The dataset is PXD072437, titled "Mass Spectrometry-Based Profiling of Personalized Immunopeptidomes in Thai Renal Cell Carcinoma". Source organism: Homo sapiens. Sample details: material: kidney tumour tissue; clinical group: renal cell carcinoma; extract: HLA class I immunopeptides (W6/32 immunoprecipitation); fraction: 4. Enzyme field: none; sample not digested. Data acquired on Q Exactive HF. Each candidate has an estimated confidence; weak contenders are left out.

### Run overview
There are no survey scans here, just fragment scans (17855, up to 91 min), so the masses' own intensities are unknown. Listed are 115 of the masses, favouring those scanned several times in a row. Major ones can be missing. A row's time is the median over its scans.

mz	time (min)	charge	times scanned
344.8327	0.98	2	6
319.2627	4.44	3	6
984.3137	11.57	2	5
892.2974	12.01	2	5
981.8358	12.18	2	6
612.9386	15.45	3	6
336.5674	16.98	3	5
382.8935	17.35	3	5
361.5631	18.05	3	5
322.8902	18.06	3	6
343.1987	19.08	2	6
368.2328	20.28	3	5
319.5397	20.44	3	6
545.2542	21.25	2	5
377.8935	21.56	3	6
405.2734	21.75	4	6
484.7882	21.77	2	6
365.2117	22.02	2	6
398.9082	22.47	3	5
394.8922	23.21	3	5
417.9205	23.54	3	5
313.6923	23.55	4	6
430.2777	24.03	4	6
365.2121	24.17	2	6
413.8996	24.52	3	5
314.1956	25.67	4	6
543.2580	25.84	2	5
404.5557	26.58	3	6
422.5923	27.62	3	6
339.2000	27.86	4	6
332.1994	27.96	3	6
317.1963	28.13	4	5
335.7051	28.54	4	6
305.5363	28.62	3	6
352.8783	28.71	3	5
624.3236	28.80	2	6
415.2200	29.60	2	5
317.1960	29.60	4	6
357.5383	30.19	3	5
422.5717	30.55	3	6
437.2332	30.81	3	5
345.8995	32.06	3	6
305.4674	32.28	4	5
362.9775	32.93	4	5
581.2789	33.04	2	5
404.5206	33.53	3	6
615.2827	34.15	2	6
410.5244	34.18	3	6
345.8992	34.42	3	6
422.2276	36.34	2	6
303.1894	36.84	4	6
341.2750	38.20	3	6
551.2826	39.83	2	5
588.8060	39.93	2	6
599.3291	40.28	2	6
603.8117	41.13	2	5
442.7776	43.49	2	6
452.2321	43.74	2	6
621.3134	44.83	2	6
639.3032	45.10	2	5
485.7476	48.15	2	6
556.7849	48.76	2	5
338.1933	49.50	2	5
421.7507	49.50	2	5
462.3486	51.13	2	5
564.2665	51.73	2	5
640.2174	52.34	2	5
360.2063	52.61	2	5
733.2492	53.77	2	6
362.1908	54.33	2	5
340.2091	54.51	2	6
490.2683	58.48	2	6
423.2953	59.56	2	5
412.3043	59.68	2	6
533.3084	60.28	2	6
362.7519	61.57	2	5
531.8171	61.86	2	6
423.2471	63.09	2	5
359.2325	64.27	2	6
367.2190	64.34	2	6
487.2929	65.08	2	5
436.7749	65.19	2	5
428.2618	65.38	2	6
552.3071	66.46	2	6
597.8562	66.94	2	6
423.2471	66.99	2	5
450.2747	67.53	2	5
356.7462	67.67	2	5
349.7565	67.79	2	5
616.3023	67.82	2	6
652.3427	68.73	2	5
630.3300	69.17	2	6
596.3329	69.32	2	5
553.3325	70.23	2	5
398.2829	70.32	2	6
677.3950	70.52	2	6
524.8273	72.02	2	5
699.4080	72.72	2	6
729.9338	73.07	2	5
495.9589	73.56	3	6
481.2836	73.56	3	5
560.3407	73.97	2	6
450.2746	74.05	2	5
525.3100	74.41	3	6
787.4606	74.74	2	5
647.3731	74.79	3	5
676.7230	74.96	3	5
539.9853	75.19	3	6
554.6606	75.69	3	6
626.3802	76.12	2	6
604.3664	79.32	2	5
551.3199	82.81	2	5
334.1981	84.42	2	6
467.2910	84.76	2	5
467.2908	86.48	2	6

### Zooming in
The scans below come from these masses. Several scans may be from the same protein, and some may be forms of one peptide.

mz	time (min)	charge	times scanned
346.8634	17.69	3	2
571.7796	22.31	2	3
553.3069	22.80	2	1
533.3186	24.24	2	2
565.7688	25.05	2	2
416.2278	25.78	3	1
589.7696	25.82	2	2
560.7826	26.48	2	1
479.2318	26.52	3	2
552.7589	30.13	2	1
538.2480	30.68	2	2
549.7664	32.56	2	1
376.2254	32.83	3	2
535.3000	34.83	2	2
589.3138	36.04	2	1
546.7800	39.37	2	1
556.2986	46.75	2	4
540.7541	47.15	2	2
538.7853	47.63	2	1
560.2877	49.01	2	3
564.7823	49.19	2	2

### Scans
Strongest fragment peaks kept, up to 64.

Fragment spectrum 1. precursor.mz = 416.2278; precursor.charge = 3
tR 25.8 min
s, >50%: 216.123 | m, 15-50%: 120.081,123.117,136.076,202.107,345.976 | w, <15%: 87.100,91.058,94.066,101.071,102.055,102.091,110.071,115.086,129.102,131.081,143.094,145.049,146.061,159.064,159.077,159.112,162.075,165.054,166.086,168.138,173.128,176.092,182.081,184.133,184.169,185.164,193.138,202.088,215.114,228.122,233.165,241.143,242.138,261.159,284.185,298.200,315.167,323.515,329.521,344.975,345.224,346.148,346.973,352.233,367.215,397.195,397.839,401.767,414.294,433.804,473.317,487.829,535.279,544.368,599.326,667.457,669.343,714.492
Rank 1: unassigned

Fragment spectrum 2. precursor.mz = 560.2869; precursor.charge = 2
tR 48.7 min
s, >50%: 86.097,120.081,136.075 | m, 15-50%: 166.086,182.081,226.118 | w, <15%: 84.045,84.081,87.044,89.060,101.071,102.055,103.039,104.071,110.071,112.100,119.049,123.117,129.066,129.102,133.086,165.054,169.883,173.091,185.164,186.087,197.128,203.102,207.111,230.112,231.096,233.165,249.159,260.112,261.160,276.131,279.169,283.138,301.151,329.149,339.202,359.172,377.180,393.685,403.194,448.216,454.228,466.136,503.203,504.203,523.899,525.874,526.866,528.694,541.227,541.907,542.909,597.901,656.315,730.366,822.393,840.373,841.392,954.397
Rank 1: PQIDTTGQLF, 99%
Interpreted peaks: 84.05 = immonium Q-NH3 | 86.10 = immonium L/I | 101.07 = immonium Q | 120.08 = immonium F | 166.09 = y1 | 226.12 = b2 | 261.16 = y2-H2O | 279.17 = y2 | 339.20 = b3 | 454.23 = b4 | 656.32 = b6 | 841.39 = b8

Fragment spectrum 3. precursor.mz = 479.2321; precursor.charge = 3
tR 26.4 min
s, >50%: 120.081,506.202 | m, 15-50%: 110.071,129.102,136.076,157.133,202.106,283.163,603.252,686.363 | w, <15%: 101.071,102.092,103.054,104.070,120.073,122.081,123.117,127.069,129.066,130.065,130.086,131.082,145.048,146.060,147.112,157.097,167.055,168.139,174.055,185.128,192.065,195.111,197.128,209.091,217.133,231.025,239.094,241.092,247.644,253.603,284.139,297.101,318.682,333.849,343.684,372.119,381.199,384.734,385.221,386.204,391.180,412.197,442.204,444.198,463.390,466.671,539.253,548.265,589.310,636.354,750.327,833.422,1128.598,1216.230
Rank 1: RSM[Oxidation]DPFPWQQK, 99%
Interpreted peaks: 101.07 = immonium Q | 120.08 = immonium F | 129.10 = y1-H2O | 130.09 = y1-NH3 | 147.11 = y1 | 253.60 = b4++ | 284.14 = internal PW | 343.68 = y5++ | 385.22 = y3-H2O | 386.20 = y3-NH3 | 391.18 = b3 | 412.20 = internal PWQ | 442.20 = b4-CH4SO | 506.20 = b4 | 539.25 = b5-CH4SO | 589.31 = y4 | 603.25 = b5 | 686.36 = y5 | 750.33 = b6 | 833.42 = y6

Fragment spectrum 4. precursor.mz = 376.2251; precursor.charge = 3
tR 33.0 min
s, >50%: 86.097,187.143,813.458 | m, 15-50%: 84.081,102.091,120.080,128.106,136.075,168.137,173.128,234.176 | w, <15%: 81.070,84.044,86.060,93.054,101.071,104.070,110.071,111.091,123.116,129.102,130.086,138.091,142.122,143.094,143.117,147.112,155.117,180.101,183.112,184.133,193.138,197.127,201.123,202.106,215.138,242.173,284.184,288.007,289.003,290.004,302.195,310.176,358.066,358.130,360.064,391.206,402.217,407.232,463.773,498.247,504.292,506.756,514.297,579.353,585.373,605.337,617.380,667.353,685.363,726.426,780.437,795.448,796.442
Rank 1: VTISFRIYK, 99%
Interpreted peaks: 84.08 = immonium K-NH3 | 86.10 = immonium L/I | 120.08 = immonium F | 129.10 = y1-H2O | 130.09 = y1-NH3 | 136.08 = immonium Y | 147.11 = y1 | 173.13 = a2 | 183.11 = b2-H2O | 187.14 = internal TI-CO | 197.13 = internal TI-H2O | 201.12 = b2 | 215.14 = internal TI | 310.18 = y2 | 391.21 = internal SFR | 407.23 = y6++ | 463.77 = y7++ | 504.29 = internal ISFR | 514.30 = y8++ | 579.35 = y4 | 726.43 = y5 | 795.45 = y6-H2O | 813.46 = y6

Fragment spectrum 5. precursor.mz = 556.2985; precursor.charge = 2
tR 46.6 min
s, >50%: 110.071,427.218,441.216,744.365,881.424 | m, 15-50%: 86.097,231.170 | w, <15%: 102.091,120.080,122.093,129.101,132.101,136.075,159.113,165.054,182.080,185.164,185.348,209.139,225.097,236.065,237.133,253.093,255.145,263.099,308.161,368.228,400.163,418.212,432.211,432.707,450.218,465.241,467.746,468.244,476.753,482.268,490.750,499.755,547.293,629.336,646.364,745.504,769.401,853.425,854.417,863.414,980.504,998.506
Rank 1: [Gln->pyro-Glu]-QTIRFDHVI, 99%
Interpreted peaks: 86.10 = immonium L/I | 110.07 = immonium H | 120.08 = immonium F | 132.10 = y1 | 209.14 = internal HV-CO | 225.10 = internal DH-CO | 231.17 = y2 | 237.13 = internal HV | 253.09 = internal DH | 263.10 = internal FD | 308.16 = b3-H2O | 368.23 = y3 | 400.16 = internal FDH | 432.21 = b7-H2O++ | 432.71 = b7-NH3++ | 441.22 = b7++ | 465.24 = b4-NH3 | 482.27 = b4 | 490.75 = b8++ | 547.29 = p-H2O++ | 629.34 = b5 | 744.37 = b6 | 769.40 = y6-NH3 | 853.43 = a7 | 854.42 = a7 isotope | 863.41 = b7-H2O | 881.42 = b7

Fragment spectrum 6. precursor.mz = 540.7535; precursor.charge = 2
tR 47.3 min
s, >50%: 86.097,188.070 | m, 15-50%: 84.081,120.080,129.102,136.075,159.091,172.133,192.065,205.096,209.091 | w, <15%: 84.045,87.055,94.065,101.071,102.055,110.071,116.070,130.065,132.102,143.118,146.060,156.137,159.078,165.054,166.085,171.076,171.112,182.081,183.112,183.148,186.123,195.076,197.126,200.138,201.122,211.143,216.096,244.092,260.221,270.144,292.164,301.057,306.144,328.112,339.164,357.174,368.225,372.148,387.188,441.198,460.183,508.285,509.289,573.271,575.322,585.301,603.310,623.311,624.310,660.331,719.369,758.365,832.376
Rank 1: [Gln->pyro-Glu]-QSYKIGDTW, 99%
Interpreted peaks: 84.05 = a1 | 84.08 = immonium K-NH3 | 86.10 = immonium L/I | 101.07 = immonium Q | 136.08 = immonium Y | 159.09 = immonium W | 171.08 = a2 | 205.10 = y1 | 306.14 = y2 | 387.19 = internal IGDT | 460.18 = y4-H2O | 575.32 = a5 | 585.30 = b5-H2O | 603.31 = b5 | 660.33 = b6 | 719.37 = y6

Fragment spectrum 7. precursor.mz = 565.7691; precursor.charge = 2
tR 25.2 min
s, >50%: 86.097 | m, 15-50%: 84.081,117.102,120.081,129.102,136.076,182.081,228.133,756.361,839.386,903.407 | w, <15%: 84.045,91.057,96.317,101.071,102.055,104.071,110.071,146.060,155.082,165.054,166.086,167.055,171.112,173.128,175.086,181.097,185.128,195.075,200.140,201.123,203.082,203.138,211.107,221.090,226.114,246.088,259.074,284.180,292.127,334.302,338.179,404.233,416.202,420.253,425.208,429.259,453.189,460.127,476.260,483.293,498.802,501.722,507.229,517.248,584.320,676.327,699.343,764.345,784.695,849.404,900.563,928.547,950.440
Rank 1: VQM[Oxidation]GDFVRY, 99%
Interpreted peaks: 84.05 = immonium Q-NH3 | 101.07 = immonium Q | 120.08 = immonium F | 136.08 = immonium Y | 182.08 = y1 | 200.14 = a2 | 211.11 = b2-NH3 | 228.13 = b2 | 338.18 = y2 | 507.23 = y8-H2O++ | 584.32 = y4 | 699.34 = y5 | 756.36 = y6 | 903.41 = y7

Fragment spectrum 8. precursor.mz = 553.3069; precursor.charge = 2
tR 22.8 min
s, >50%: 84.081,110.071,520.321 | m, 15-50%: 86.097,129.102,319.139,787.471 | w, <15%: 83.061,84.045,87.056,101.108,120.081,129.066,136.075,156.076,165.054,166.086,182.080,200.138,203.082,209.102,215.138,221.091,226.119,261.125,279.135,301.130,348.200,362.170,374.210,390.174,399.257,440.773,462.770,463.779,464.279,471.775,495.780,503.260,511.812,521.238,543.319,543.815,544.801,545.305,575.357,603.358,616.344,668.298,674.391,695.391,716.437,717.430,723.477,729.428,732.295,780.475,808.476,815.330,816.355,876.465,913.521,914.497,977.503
Rank 1: KTM[Oxidation]LLIAHY, 99%
Interpreted peaks: 84.08 = immonium K-NH3 | 86.10 = immonium L/I | 101.11 = a1 | 110.07 = immonium H | 136.08 = immonium Y | 182.08 = y1 | 209.10 = internal AH | 261.13 = internal M[Oxidation]L | 301.13 = y2-H2O | 319.14 = y2 | 362.17 = internal TM[Oxidation]L | 374.21 = internal M[Oxidation]LL | 390.17 = y3 | 462.77 = b8++ | 503.26 = y4 | 575.36 = a5 | 603.36 = b5 | 616.34 = y5 | 716.44 = b6 | 717.43 = b6 isotope | 723.48 = b7-CH4SO | 729.43 = y6 | 787.47 = b7 | 876.47 = y7 | 913.52 = y8-CH4SO | 977.50 = y8

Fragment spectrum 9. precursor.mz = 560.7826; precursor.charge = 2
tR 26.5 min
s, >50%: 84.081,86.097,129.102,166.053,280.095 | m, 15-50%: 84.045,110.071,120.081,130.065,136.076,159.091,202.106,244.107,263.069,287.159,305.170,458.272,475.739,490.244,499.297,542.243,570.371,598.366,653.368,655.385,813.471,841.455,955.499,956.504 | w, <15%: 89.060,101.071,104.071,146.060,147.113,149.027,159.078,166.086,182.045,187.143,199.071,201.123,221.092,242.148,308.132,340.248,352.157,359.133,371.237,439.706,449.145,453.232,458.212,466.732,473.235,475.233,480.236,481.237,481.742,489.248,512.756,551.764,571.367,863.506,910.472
Rank 1: RTLQVGWNM[Oxidation], 99%
Interpreted peaks: 84.05 = immonium Q-NH3 | 86.10 = immonium L/I | 101.07 = immonium Q | 159.09 = immonium W | 166.05 = y1 | 263.07 = y2-NH3 | 280.10 = y2 | 371.24 = b3 | 449.15 = y3-NH3 | 499.30 = b4 | 570.37 = a5 | 571.37 = a5 isotope | 598.37 = b5 | 655.39 = b6 | 813.47 = a7 | 841.46 = b7 | 955.50 = b8 | 956.50 = b8 isotope

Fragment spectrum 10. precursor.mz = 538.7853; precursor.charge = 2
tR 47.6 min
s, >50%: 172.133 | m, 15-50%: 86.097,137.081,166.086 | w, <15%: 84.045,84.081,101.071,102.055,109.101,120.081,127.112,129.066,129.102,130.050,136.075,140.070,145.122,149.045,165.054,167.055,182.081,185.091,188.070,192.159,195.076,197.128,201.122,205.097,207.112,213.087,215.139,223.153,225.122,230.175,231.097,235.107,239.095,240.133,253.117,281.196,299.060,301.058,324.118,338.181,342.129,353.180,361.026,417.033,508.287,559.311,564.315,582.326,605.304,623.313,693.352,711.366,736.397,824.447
Rank 1: [Gln->pyro-Glu]-QIQKTEISF, 99%
Interpreted peaks: 84.05 = a1 | 84.08 = immonium K-NH3 | 86.10 = immonium L/I | 101.07 = immonium Q | 102.06 = immonium E | 120.08 = immonium F | 166.09 = y1 | 197.13 = a2 | 207.11 = b2-H2O | 225.12 = b2 | 235.11 = y2-H2O | 253.12 = y2 | 353.18 = b3 | 564.32 = b5-H2O | 582.33 = b5 | 693.35 = b6-H2O | 711.37 = b6 | 824.45 = b7

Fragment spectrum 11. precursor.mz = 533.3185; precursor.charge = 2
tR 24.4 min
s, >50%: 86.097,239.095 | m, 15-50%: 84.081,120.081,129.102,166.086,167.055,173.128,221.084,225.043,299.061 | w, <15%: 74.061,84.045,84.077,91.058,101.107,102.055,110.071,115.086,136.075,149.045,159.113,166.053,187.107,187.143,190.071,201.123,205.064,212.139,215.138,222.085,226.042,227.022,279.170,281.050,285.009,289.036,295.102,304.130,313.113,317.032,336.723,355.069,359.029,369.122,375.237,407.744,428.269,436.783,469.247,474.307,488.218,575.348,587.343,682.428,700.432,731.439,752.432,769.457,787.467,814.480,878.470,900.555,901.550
Rank 1: KTKQTISLF, 99%
Interpreted peaks: 74.06 = immonium T | 84.05 = immonium Q-NH3 | 84.08 = immonium K-NH3 | 86.10 = immonium L/I | 101.11 = a1 | 120.08 = immonium F | 166.09 = y1 | 212.14 = b2-H2O | 279.17 = y2 | 587.34 = b5 | 682.43 = b6-H2O | 700.43 = b6 | 769.46 = b7-H2O | 787.47 = b7 | 900.56 = b8 | 901.55 = b8 isotope

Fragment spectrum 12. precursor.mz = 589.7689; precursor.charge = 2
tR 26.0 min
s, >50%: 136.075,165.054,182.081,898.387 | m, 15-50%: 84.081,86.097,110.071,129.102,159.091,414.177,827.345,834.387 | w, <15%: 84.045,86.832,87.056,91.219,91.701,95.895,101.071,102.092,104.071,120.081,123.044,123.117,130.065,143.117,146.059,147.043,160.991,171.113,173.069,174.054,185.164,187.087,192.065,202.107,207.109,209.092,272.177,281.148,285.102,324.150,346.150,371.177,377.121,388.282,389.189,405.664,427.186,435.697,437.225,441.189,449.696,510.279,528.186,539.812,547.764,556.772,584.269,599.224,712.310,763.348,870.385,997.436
Rank 1: WIHM[Oxidation]QDAVY, 99%
Interpreted peaks: 84.05 = immonium Q-NH3 | 86.10 = immonium L/I | 101.07 = immonium Q | 110.07 = immonium H | 136.08 = immonium Y | 143.12 = internal AV-CO | 159.09 = immonium W | 171.11 = internal AV | 182.08 = y1 | 272.18 = a2 | 281.15 = y2 | 285.10 = internal HM[Oxidation] | 405.66 = b6-NH3++ | 414.18 = b6++ | 437.23 = b3 | 441.19 = b7-NH3++ | 449.70 = b7++ | 528.19 = internal HM[Oxidation]QD | 584.27 = b4 | 712.31 = b5 | 763.35 = b6-CH4SO | 827.35 = b6 | 834.39 = b7-CH4SO | 870.39 = a7 | 898.39 = b7 | 997.44 = b8

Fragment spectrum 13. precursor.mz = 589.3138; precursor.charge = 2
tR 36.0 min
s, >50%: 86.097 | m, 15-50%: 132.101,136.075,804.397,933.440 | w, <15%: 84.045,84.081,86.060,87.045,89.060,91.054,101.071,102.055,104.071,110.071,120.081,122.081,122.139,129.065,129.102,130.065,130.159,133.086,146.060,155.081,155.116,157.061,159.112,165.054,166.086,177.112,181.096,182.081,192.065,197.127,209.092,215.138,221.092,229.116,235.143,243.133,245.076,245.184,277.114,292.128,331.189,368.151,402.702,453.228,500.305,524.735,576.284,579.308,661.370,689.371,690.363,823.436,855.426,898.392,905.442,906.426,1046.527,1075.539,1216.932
Rank 1: YQRQIDELL, 90%
Interpreted peaks: 84.05 = immonium E-H2O | 86.10 = immonium L/I | 101.07 = immonium Q | 102.06 = immonium E | 132.10 = y1 | 136.08 = immonium Y | 215.14 = internal EL-CO | 229.12 = internal ID | 243.13 = internal EL | 245.08 = internal DE | 245.18 = y2 | 292.13 = b2 | 402.70 = b6++ | 576.28 = b4 | 661.37 = a5 | 689.37 = b5 | 690.36 = b5 isotope | 804.40 = b6 | 905.44 = a7 | 933.44 = b7 | 1046.53 = b8

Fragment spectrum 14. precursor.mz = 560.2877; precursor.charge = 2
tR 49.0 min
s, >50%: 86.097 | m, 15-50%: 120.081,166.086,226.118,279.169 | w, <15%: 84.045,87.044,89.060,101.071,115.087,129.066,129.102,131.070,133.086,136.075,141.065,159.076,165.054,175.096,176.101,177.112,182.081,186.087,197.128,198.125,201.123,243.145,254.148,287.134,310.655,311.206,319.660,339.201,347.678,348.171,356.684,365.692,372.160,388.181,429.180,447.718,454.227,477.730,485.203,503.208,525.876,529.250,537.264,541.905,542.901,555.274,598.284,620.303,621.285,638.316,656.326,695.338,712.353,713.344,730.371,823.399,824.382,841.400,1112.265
Same precursor as scan 2 and at about the same time. Shared peaks include that scan's b2, b3, b4, b6, b8, y1 and y2.
Rank 1: PQIDTTGQLF, 99%
Interpreted peaks: 84.05 = immonium Q-NH3 | 86.10 = immonium L/I | 101.07 = immonium Q | 120.08 = immonium F | 141.07 = internal TG-H2O | 159.08 = internal TG | 166.09 = y1 | 186.09 = internal GQ | 198.13 = a2 | 226.12 = b2 | 279.17 = y2 | 287.13 = internal TGQ | 311.21 = a3 | 339.20 = b3 | 388.18 = internal TTGQ | 454.23 = b4 | 537.26 = b5-H2O | 555.27 = b5 | 638.32 = b6-H2O | 656.33 = b6 | 695.34 = b7-H2O | 713.34 = b7 | 823.40 = b8-H2O | 824.38 = b8-NH3 | 841.40 = b8

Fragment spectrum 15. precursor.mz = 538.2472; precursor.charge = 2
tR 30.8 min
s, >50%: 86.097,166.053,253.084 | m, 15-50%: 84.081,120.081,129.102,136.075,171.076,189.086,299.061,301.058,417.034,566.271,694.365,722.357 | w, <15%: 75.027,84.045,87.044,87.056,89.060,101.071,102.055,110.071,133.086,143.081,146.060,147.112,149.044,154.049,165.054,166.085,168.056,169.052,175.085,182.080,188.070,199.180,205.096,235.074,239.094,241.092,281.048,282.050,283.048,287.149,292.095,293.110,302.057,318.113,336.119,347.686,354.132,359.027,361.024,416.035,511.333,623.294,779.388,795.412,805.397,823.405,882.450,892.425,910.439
Rank 1: FRFDGVTSM[Oxidation], 99%
Interpreted peaks: 102.06 = y1-CH4SO | 120.08 = immonium F | 166.05 = y1 | 189.09 = y2-CH4SO | 235.07 = y2-H2O | 253.08 = y2 | 287.15 = b2-NH3 | 336.12 = y3-H2O | 354.13 = y3 | 566.27 = b4 | 623.29 = b5 | 694.37 = a6 | 722.36 = b6 | 795.41 = a7 | 805.40 = b7-H2O | 823.41 = b7 | 882.45 = a8 | 892.43 = b8-H2O | 910.44 = b8

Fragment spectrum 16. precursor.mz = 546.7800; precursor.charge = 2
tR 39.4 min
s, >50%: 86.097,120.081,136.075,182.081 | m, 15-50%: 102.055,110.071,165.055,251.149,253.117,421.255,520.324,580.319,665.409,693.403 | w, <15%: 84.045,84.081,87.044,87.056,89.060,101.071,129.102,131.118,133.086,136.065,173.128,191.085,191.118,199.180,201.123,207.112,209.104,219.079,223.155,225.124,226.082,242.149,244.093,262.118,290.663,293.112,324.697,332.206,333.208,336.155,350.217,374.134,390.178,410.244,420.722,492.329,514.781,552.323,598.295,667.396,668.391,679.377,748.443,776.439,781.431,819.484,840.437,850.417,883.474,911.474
Rank 1: [Gln->pyro-Glu]-QLRAQIM[Oxidation]AY, 99%
Interpreted peaks: 84.05 = a1 | 86.10 = immonium L/I | 101.07 = immonium Q | 136.08 = immonium Y | 182.08 = y1 | 191.09 = internal M[Oxidation]A-CO | 207.11 = b2-H2O | 219.08 = internal M[Oxidation]A | 225.12 = b2 | 242.15 = internal QI | 253.12 = y2 | 290.66 = b5++ | 336.16 = y3-CH4SO | 420.72 = b7++ | 514.78 = p-CH4SO++ | 552.32 = a5 | 580.32 = b5 | 665.41 = a6 | 693.40 = b6 | 776.44 = b7-CH4SO | 840.44 = b7 | 883.47 = a8 | 911.47 = b8

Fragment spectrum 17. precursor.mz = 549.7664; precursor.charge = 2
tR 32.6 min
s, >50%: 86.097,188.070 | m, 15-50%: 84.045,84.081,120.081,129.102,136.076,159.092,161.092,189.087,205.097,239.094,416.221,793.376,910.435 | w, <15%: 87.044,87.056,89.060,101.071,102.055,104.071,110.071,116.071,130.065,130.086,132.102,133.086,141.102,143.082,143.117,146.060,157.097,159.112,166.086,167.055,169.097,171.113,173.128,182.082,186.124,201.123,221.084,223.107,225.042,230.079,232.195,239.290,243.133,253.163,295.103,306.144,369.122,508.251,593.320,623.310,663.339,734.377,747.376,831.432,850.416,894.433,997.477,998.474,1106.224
Rank 1: TSYRIGDTW, 99%
Interpreted peaks: 86.10 = immonium L/I | 136.08 = immonium Y | 143.12 = internal IG-CO | 159.09 = immonium W | 161.09 = a2 | 171.11 = internal IG | 189.09 = b2 | 205.10 = y1 | 306.14 = y2 | 508.25 = b4 | 747.38 = y6 | 793.38 = b7 | 894.43 = b8 | 910.44 = y7 | 997.48 = y8 | 998.47 = y8 isotope

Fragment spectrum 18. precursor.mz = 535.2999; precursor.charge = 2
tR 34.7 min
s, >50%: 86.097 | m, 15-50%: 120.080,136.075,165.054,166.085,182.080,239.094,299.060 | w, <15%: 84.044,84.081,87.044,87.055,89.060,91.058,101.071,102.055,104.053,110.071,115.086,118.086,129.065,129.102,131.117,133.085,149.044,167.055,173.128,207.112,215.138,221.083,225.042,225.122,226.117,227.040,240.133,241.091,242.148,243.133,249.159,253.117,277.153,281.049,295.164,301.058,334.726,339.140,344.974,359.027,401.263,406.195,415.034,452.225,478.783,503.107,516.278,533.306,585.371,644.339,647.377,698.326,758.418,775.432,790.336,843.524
Rank 1: LQKYIEIY, 90%; else IQKYLEIY, 10%
Interpreted peaks (first sequence): 84.04 = immonium E-H2O | 84.08 = immonium K-NH3 | 86.10 = immonium L/I | 101.07 = immonium Q | 102.06 = immonium E | 136.08 = immonium Y | 182.08 = y1 | 225.12 = b2-NH3 | 242.15 = b2 | 277.15 = y2-H2O | 295.16 = y2 | 406.20 = y3-H2O | 516.28 = b4-NH3 | 533.31 = b4 | 775.43 = b6

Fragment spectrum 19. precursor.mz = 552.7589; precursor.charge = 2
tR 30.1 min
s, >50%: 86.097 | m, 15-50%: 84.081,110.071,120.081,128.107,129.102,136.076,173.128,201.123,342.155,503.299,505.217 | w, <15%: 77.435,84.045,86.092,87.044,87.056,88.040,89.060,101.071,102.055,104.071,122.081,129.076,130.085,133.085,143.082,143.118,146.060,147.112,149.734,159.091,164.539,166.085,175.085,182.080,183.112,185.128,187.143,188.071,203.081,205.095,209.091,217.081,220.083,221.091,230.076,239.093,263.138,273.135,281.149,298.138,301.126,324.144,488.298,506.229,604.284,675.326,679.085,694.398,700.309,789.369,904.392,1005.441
Rank 1: VTDNAVYHW, 99%
Interpreted peaks: 87.06 = immonium N | 88.04 = immonium D | 110.07 = immonium H | 136.08 = immonium Y | 159.09 = immonium W | 173.13 = a2 | 183.11 = b2-H2O | 201.12 = b2 | 205.10 = y1 | 298.14 = b3-H2O | 324.14 = y2-H2O | 342.16 = y2 | 505.22 = y3 | 506.23 = y3 isotope | 604.28 = y4 | 675.33 = y5 | 789.37 = y6 | 904.39 = y7 | 1005.44 = y8

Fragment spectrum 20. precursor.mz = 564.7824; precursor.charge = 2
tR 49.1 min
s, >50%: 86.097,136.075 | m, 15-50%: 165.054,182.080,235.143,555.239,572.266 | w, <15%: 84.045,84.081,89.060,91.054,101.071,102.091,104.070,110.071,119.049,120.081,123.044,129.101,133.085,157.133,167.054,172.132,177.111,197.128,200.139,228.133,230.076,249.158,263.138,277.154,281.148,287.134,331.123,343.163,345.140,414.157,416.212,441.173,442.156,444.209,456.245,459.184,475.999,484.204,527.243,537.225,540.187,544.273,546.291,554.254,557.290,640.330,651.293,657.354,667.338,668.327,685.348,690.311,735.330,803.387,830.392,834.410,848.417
Rank 1: QTDNIIYVY, 99%
Interpreted peaks: 84.05 = immonium Q-NH3 | 86.10 = immonium L/I | 101.07 = a1 | 136.08 = immonium Y | 182.08 = y1 | 200.14 = internal NI-CO | 228.13 = internal NI | 230.08 = internal DN | 249.16 = internal IY-CO | 263.14 = y2-H2O | 277.15 = internal IY | 281.15 = y2 | 331.12 = internal TDN | 343.16 = internal DNI | 345.14 = b3 | 441.17 = b4-H2O | 442.16 = b4-NH3 | 444.21 = y3 | 456.25 = internal DNII | 459.18 = b4 | 544.27 = a5 | 554.25 = b5-H2O | 555.24 = b5-NH3 | 557.29 = y4 | 572.27 = b5 | 657.35 = a6 | 667.34 = b6-H2O | 668.33 = b6-NH3 | 685.35 = b6 | 830.39 = b7-H2O | 848.42 = b7

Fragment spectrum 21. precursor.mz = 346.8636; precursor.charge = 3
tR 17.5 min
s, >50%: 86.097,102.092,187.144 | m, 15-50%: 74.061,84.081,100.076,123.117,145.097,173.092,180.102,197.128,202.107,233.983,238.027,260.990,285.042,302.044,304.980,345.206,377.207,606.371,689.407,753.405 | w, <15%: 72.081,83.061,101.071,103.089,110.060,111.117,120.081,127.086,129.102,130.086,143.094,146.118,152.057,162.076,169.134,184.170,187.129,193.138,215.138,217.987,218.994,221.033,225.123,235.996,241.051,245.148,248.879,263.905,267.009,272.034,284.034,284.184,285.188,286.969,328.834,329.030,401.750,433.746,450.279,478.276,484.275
Rank 1: ATIM[Oxidation]GVRFK, 99%
Interpreted peaks: 72.08 = immonium V | 74.06 = y1++ | 84.08 = immonium K-NH3 | 86.10 = immonium L/I | 120.08 = immonium F | 129.10 = y1-H2O | 130.09 = y1-NH3 | 145.10 = a2 | 173.09 = b2 | 345.21 = y6-CH4SO++ | 377.21 = y6++ | 401.75 = y7-CH4SO++ | 433.75 = y7++ | 450.28 = y3 | 484.28 = y8++ | 606.37 = y5 | 689.41 = y6-CH4SO | 753.41 = y6

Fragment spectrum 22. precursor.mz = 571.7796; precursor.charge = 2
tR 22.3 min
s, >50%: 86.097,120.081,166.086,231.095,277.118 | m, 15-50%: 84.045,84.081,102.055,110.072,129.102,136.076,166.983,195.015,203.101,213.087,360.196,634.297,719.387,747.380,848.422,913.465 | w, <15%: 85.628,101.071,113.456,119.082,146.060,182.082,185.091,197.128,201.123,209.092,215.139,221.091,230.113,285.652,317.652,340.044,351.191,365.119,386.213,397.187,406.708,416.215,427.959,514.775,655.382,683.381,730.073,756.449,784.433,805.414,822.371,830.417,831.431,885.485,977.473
Rank 1: TQRM[Oxidation]TITEF, 99%
Interpreted peaks: 84.05 = immonium E-H2O | 86.10 = immonium L/I | 101.07 = immonium Q | 102.06 = immonium E | 120.08 = immonium F | 166.09 = y1 | 197.13 = internal TI-H2O | 203.10 = internal TE-CO | 213.09 = b2-NH3 | 215.14 = internal TI | 230.11 = b2 | 231.10 = internal TE | 277.12 = y2-H2O | 317.65 = b5++ | 386.21 = b3 | 634.30 = b5 | 683.38 = b6-CH4SO | 719.39 = a6 | 747.38 = b6 | 784.43 = b7-CH4SO | 830.42 = b7-H2O | 831.43 = b7-H2O isotope | 848.42 = b7 | 913.47 = b8-CH4SO | 977.47 = b8

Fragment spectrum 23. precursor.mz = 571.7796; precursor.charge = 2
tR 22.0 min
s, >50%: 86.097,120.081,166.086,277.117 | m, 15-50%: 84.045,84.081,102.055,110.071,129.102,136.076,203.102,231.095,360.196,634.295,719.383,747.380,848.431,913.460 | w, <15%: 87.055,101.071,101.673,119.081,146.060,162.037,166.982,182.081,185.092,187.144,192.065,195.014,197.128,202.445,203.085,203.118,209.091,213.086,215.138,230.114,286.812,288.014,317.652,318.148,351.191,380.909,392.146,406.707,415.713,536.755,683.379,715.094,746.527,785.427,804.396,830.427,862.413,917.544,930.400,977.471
Same precursor as scan 22 and at about the same time. The peaks in common include that scan's b2, b5, b5++, b6, b7, b8 and y1.
Rank 1: TQRM[Oxidation]TITEF, 99%
Interpreted peaks: 84.05 = immonium E-H2O | 86.10 = immonium L/I | 101.07 = immonium Q | 102.06 = immonium E | 120.08 = immonium F | 166.09 = y1 | 187.14 = internal TI-CO | 197.13 = internal TI-H2O | 203.10 = internal TE-CO | 213.09 = b2-NH3 | 215.14 = internal TI | 230.11 = b2 | 231.10 = internal TE | 277.12 = y2-H2O | 317.65 = b5++ | 318.15 = b5++ isotope | 415.71 = b7-H2O++ | 634.30 = b5 | 683.38 = b6-CH4SO | 719.38 = a6 | 747.38 = b6 | 848.43 = b7 | 977.47 = b8

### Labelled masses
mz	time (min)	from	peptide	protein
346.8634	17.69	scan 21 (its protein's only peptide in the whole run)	ATIM[Oxidation]GVRFK	TMEM14A (rests on one peptide)
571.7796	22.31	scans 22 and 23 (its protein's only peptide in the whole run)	TQRM[Oxidation]TITEF	MAPKAPK2 (rests on one peptide)
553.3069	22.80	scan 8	KTM[Oxidation]LLIAHY	IFT172
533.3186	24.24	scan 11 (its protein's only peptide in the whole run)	KTKQTISLF	CBL (rests on one peptide)
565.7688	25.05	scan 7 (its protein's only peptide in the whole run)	VQM[Oxidation]GDFVRY	FKBP10 (rests on one peptide)
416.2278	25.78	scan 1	not assigned	-
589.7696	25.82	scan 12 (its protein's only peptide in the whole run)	WIHM[Oxidation]QDAVY	CLPTM1L (rests on one peptide)
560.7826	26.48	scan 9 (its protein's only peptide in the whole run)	RTLQVGWNM[Oxidation]	CLEC18A (or a close relative) (rests on one peptide)
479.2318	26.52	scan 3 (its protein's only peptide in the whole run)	RSM[Oxidation]DPFPWQQK	LIMK2 (rests on one peptide)
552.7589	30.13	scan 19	VTDNAVYHW	CLTC
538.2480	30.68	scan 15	FRFDGVTSM[Oxidation]	GBE1
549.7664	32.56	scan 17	TSYRIGDTW	FN1
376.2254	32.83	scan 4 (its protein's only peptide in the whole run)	VTISFRIYK	RTN3 (or a close relative) (rests on one peptide)
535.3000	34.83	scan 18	LQKYIEIY	CLTC (or a close relative)
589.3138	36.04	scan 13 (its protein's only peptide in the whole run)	YQRQIDELL	CHMP6 (rests on one peptide)
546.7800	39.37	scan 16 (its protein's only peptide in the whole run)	[Gln->pyro-Glu]-QLRAQIM[Oxidation]AY	SMARCA4 (rests on one peptide)
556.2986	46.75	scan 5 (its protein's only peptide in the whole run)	[Gln->pyro-Glu]-QTIRFDHVI	C1QB (rests on one peptide)
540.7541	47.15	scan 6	[Gln->pyro-Glu]-QSYKIGDTW	FN1
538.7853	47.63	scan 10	[Gln->pyro-Glu]-QIQKTEISF	ATP1B1
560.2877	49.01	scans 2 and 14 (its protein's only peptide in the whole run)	PQIDTTGQLF	ACAD11 (rests on one peptide)
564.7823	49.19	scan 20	QTDNIIYVY	IFT172

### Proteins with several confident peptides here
- Scans 6 and 17: 2 peptides of Fibronectin (FN1, P02751). These scans cover residues 146-154 and 238-246 of its 2477 residues.
- Scans 8 and 20: 2 peptides of Intraflagellar transport protein 172 homolog (IFT172, Q9UG01). These scans cover residues 85-93 and 1532-1540 of its 1749 residues.
- Scans 18 and 19: 2 peptides of Clathrin heavy chain 1 (CLTC, Q00610). These scans cover residues 122-130 and 796-803 of its 1675 residues. 1 of the peptides could also come from a close relative.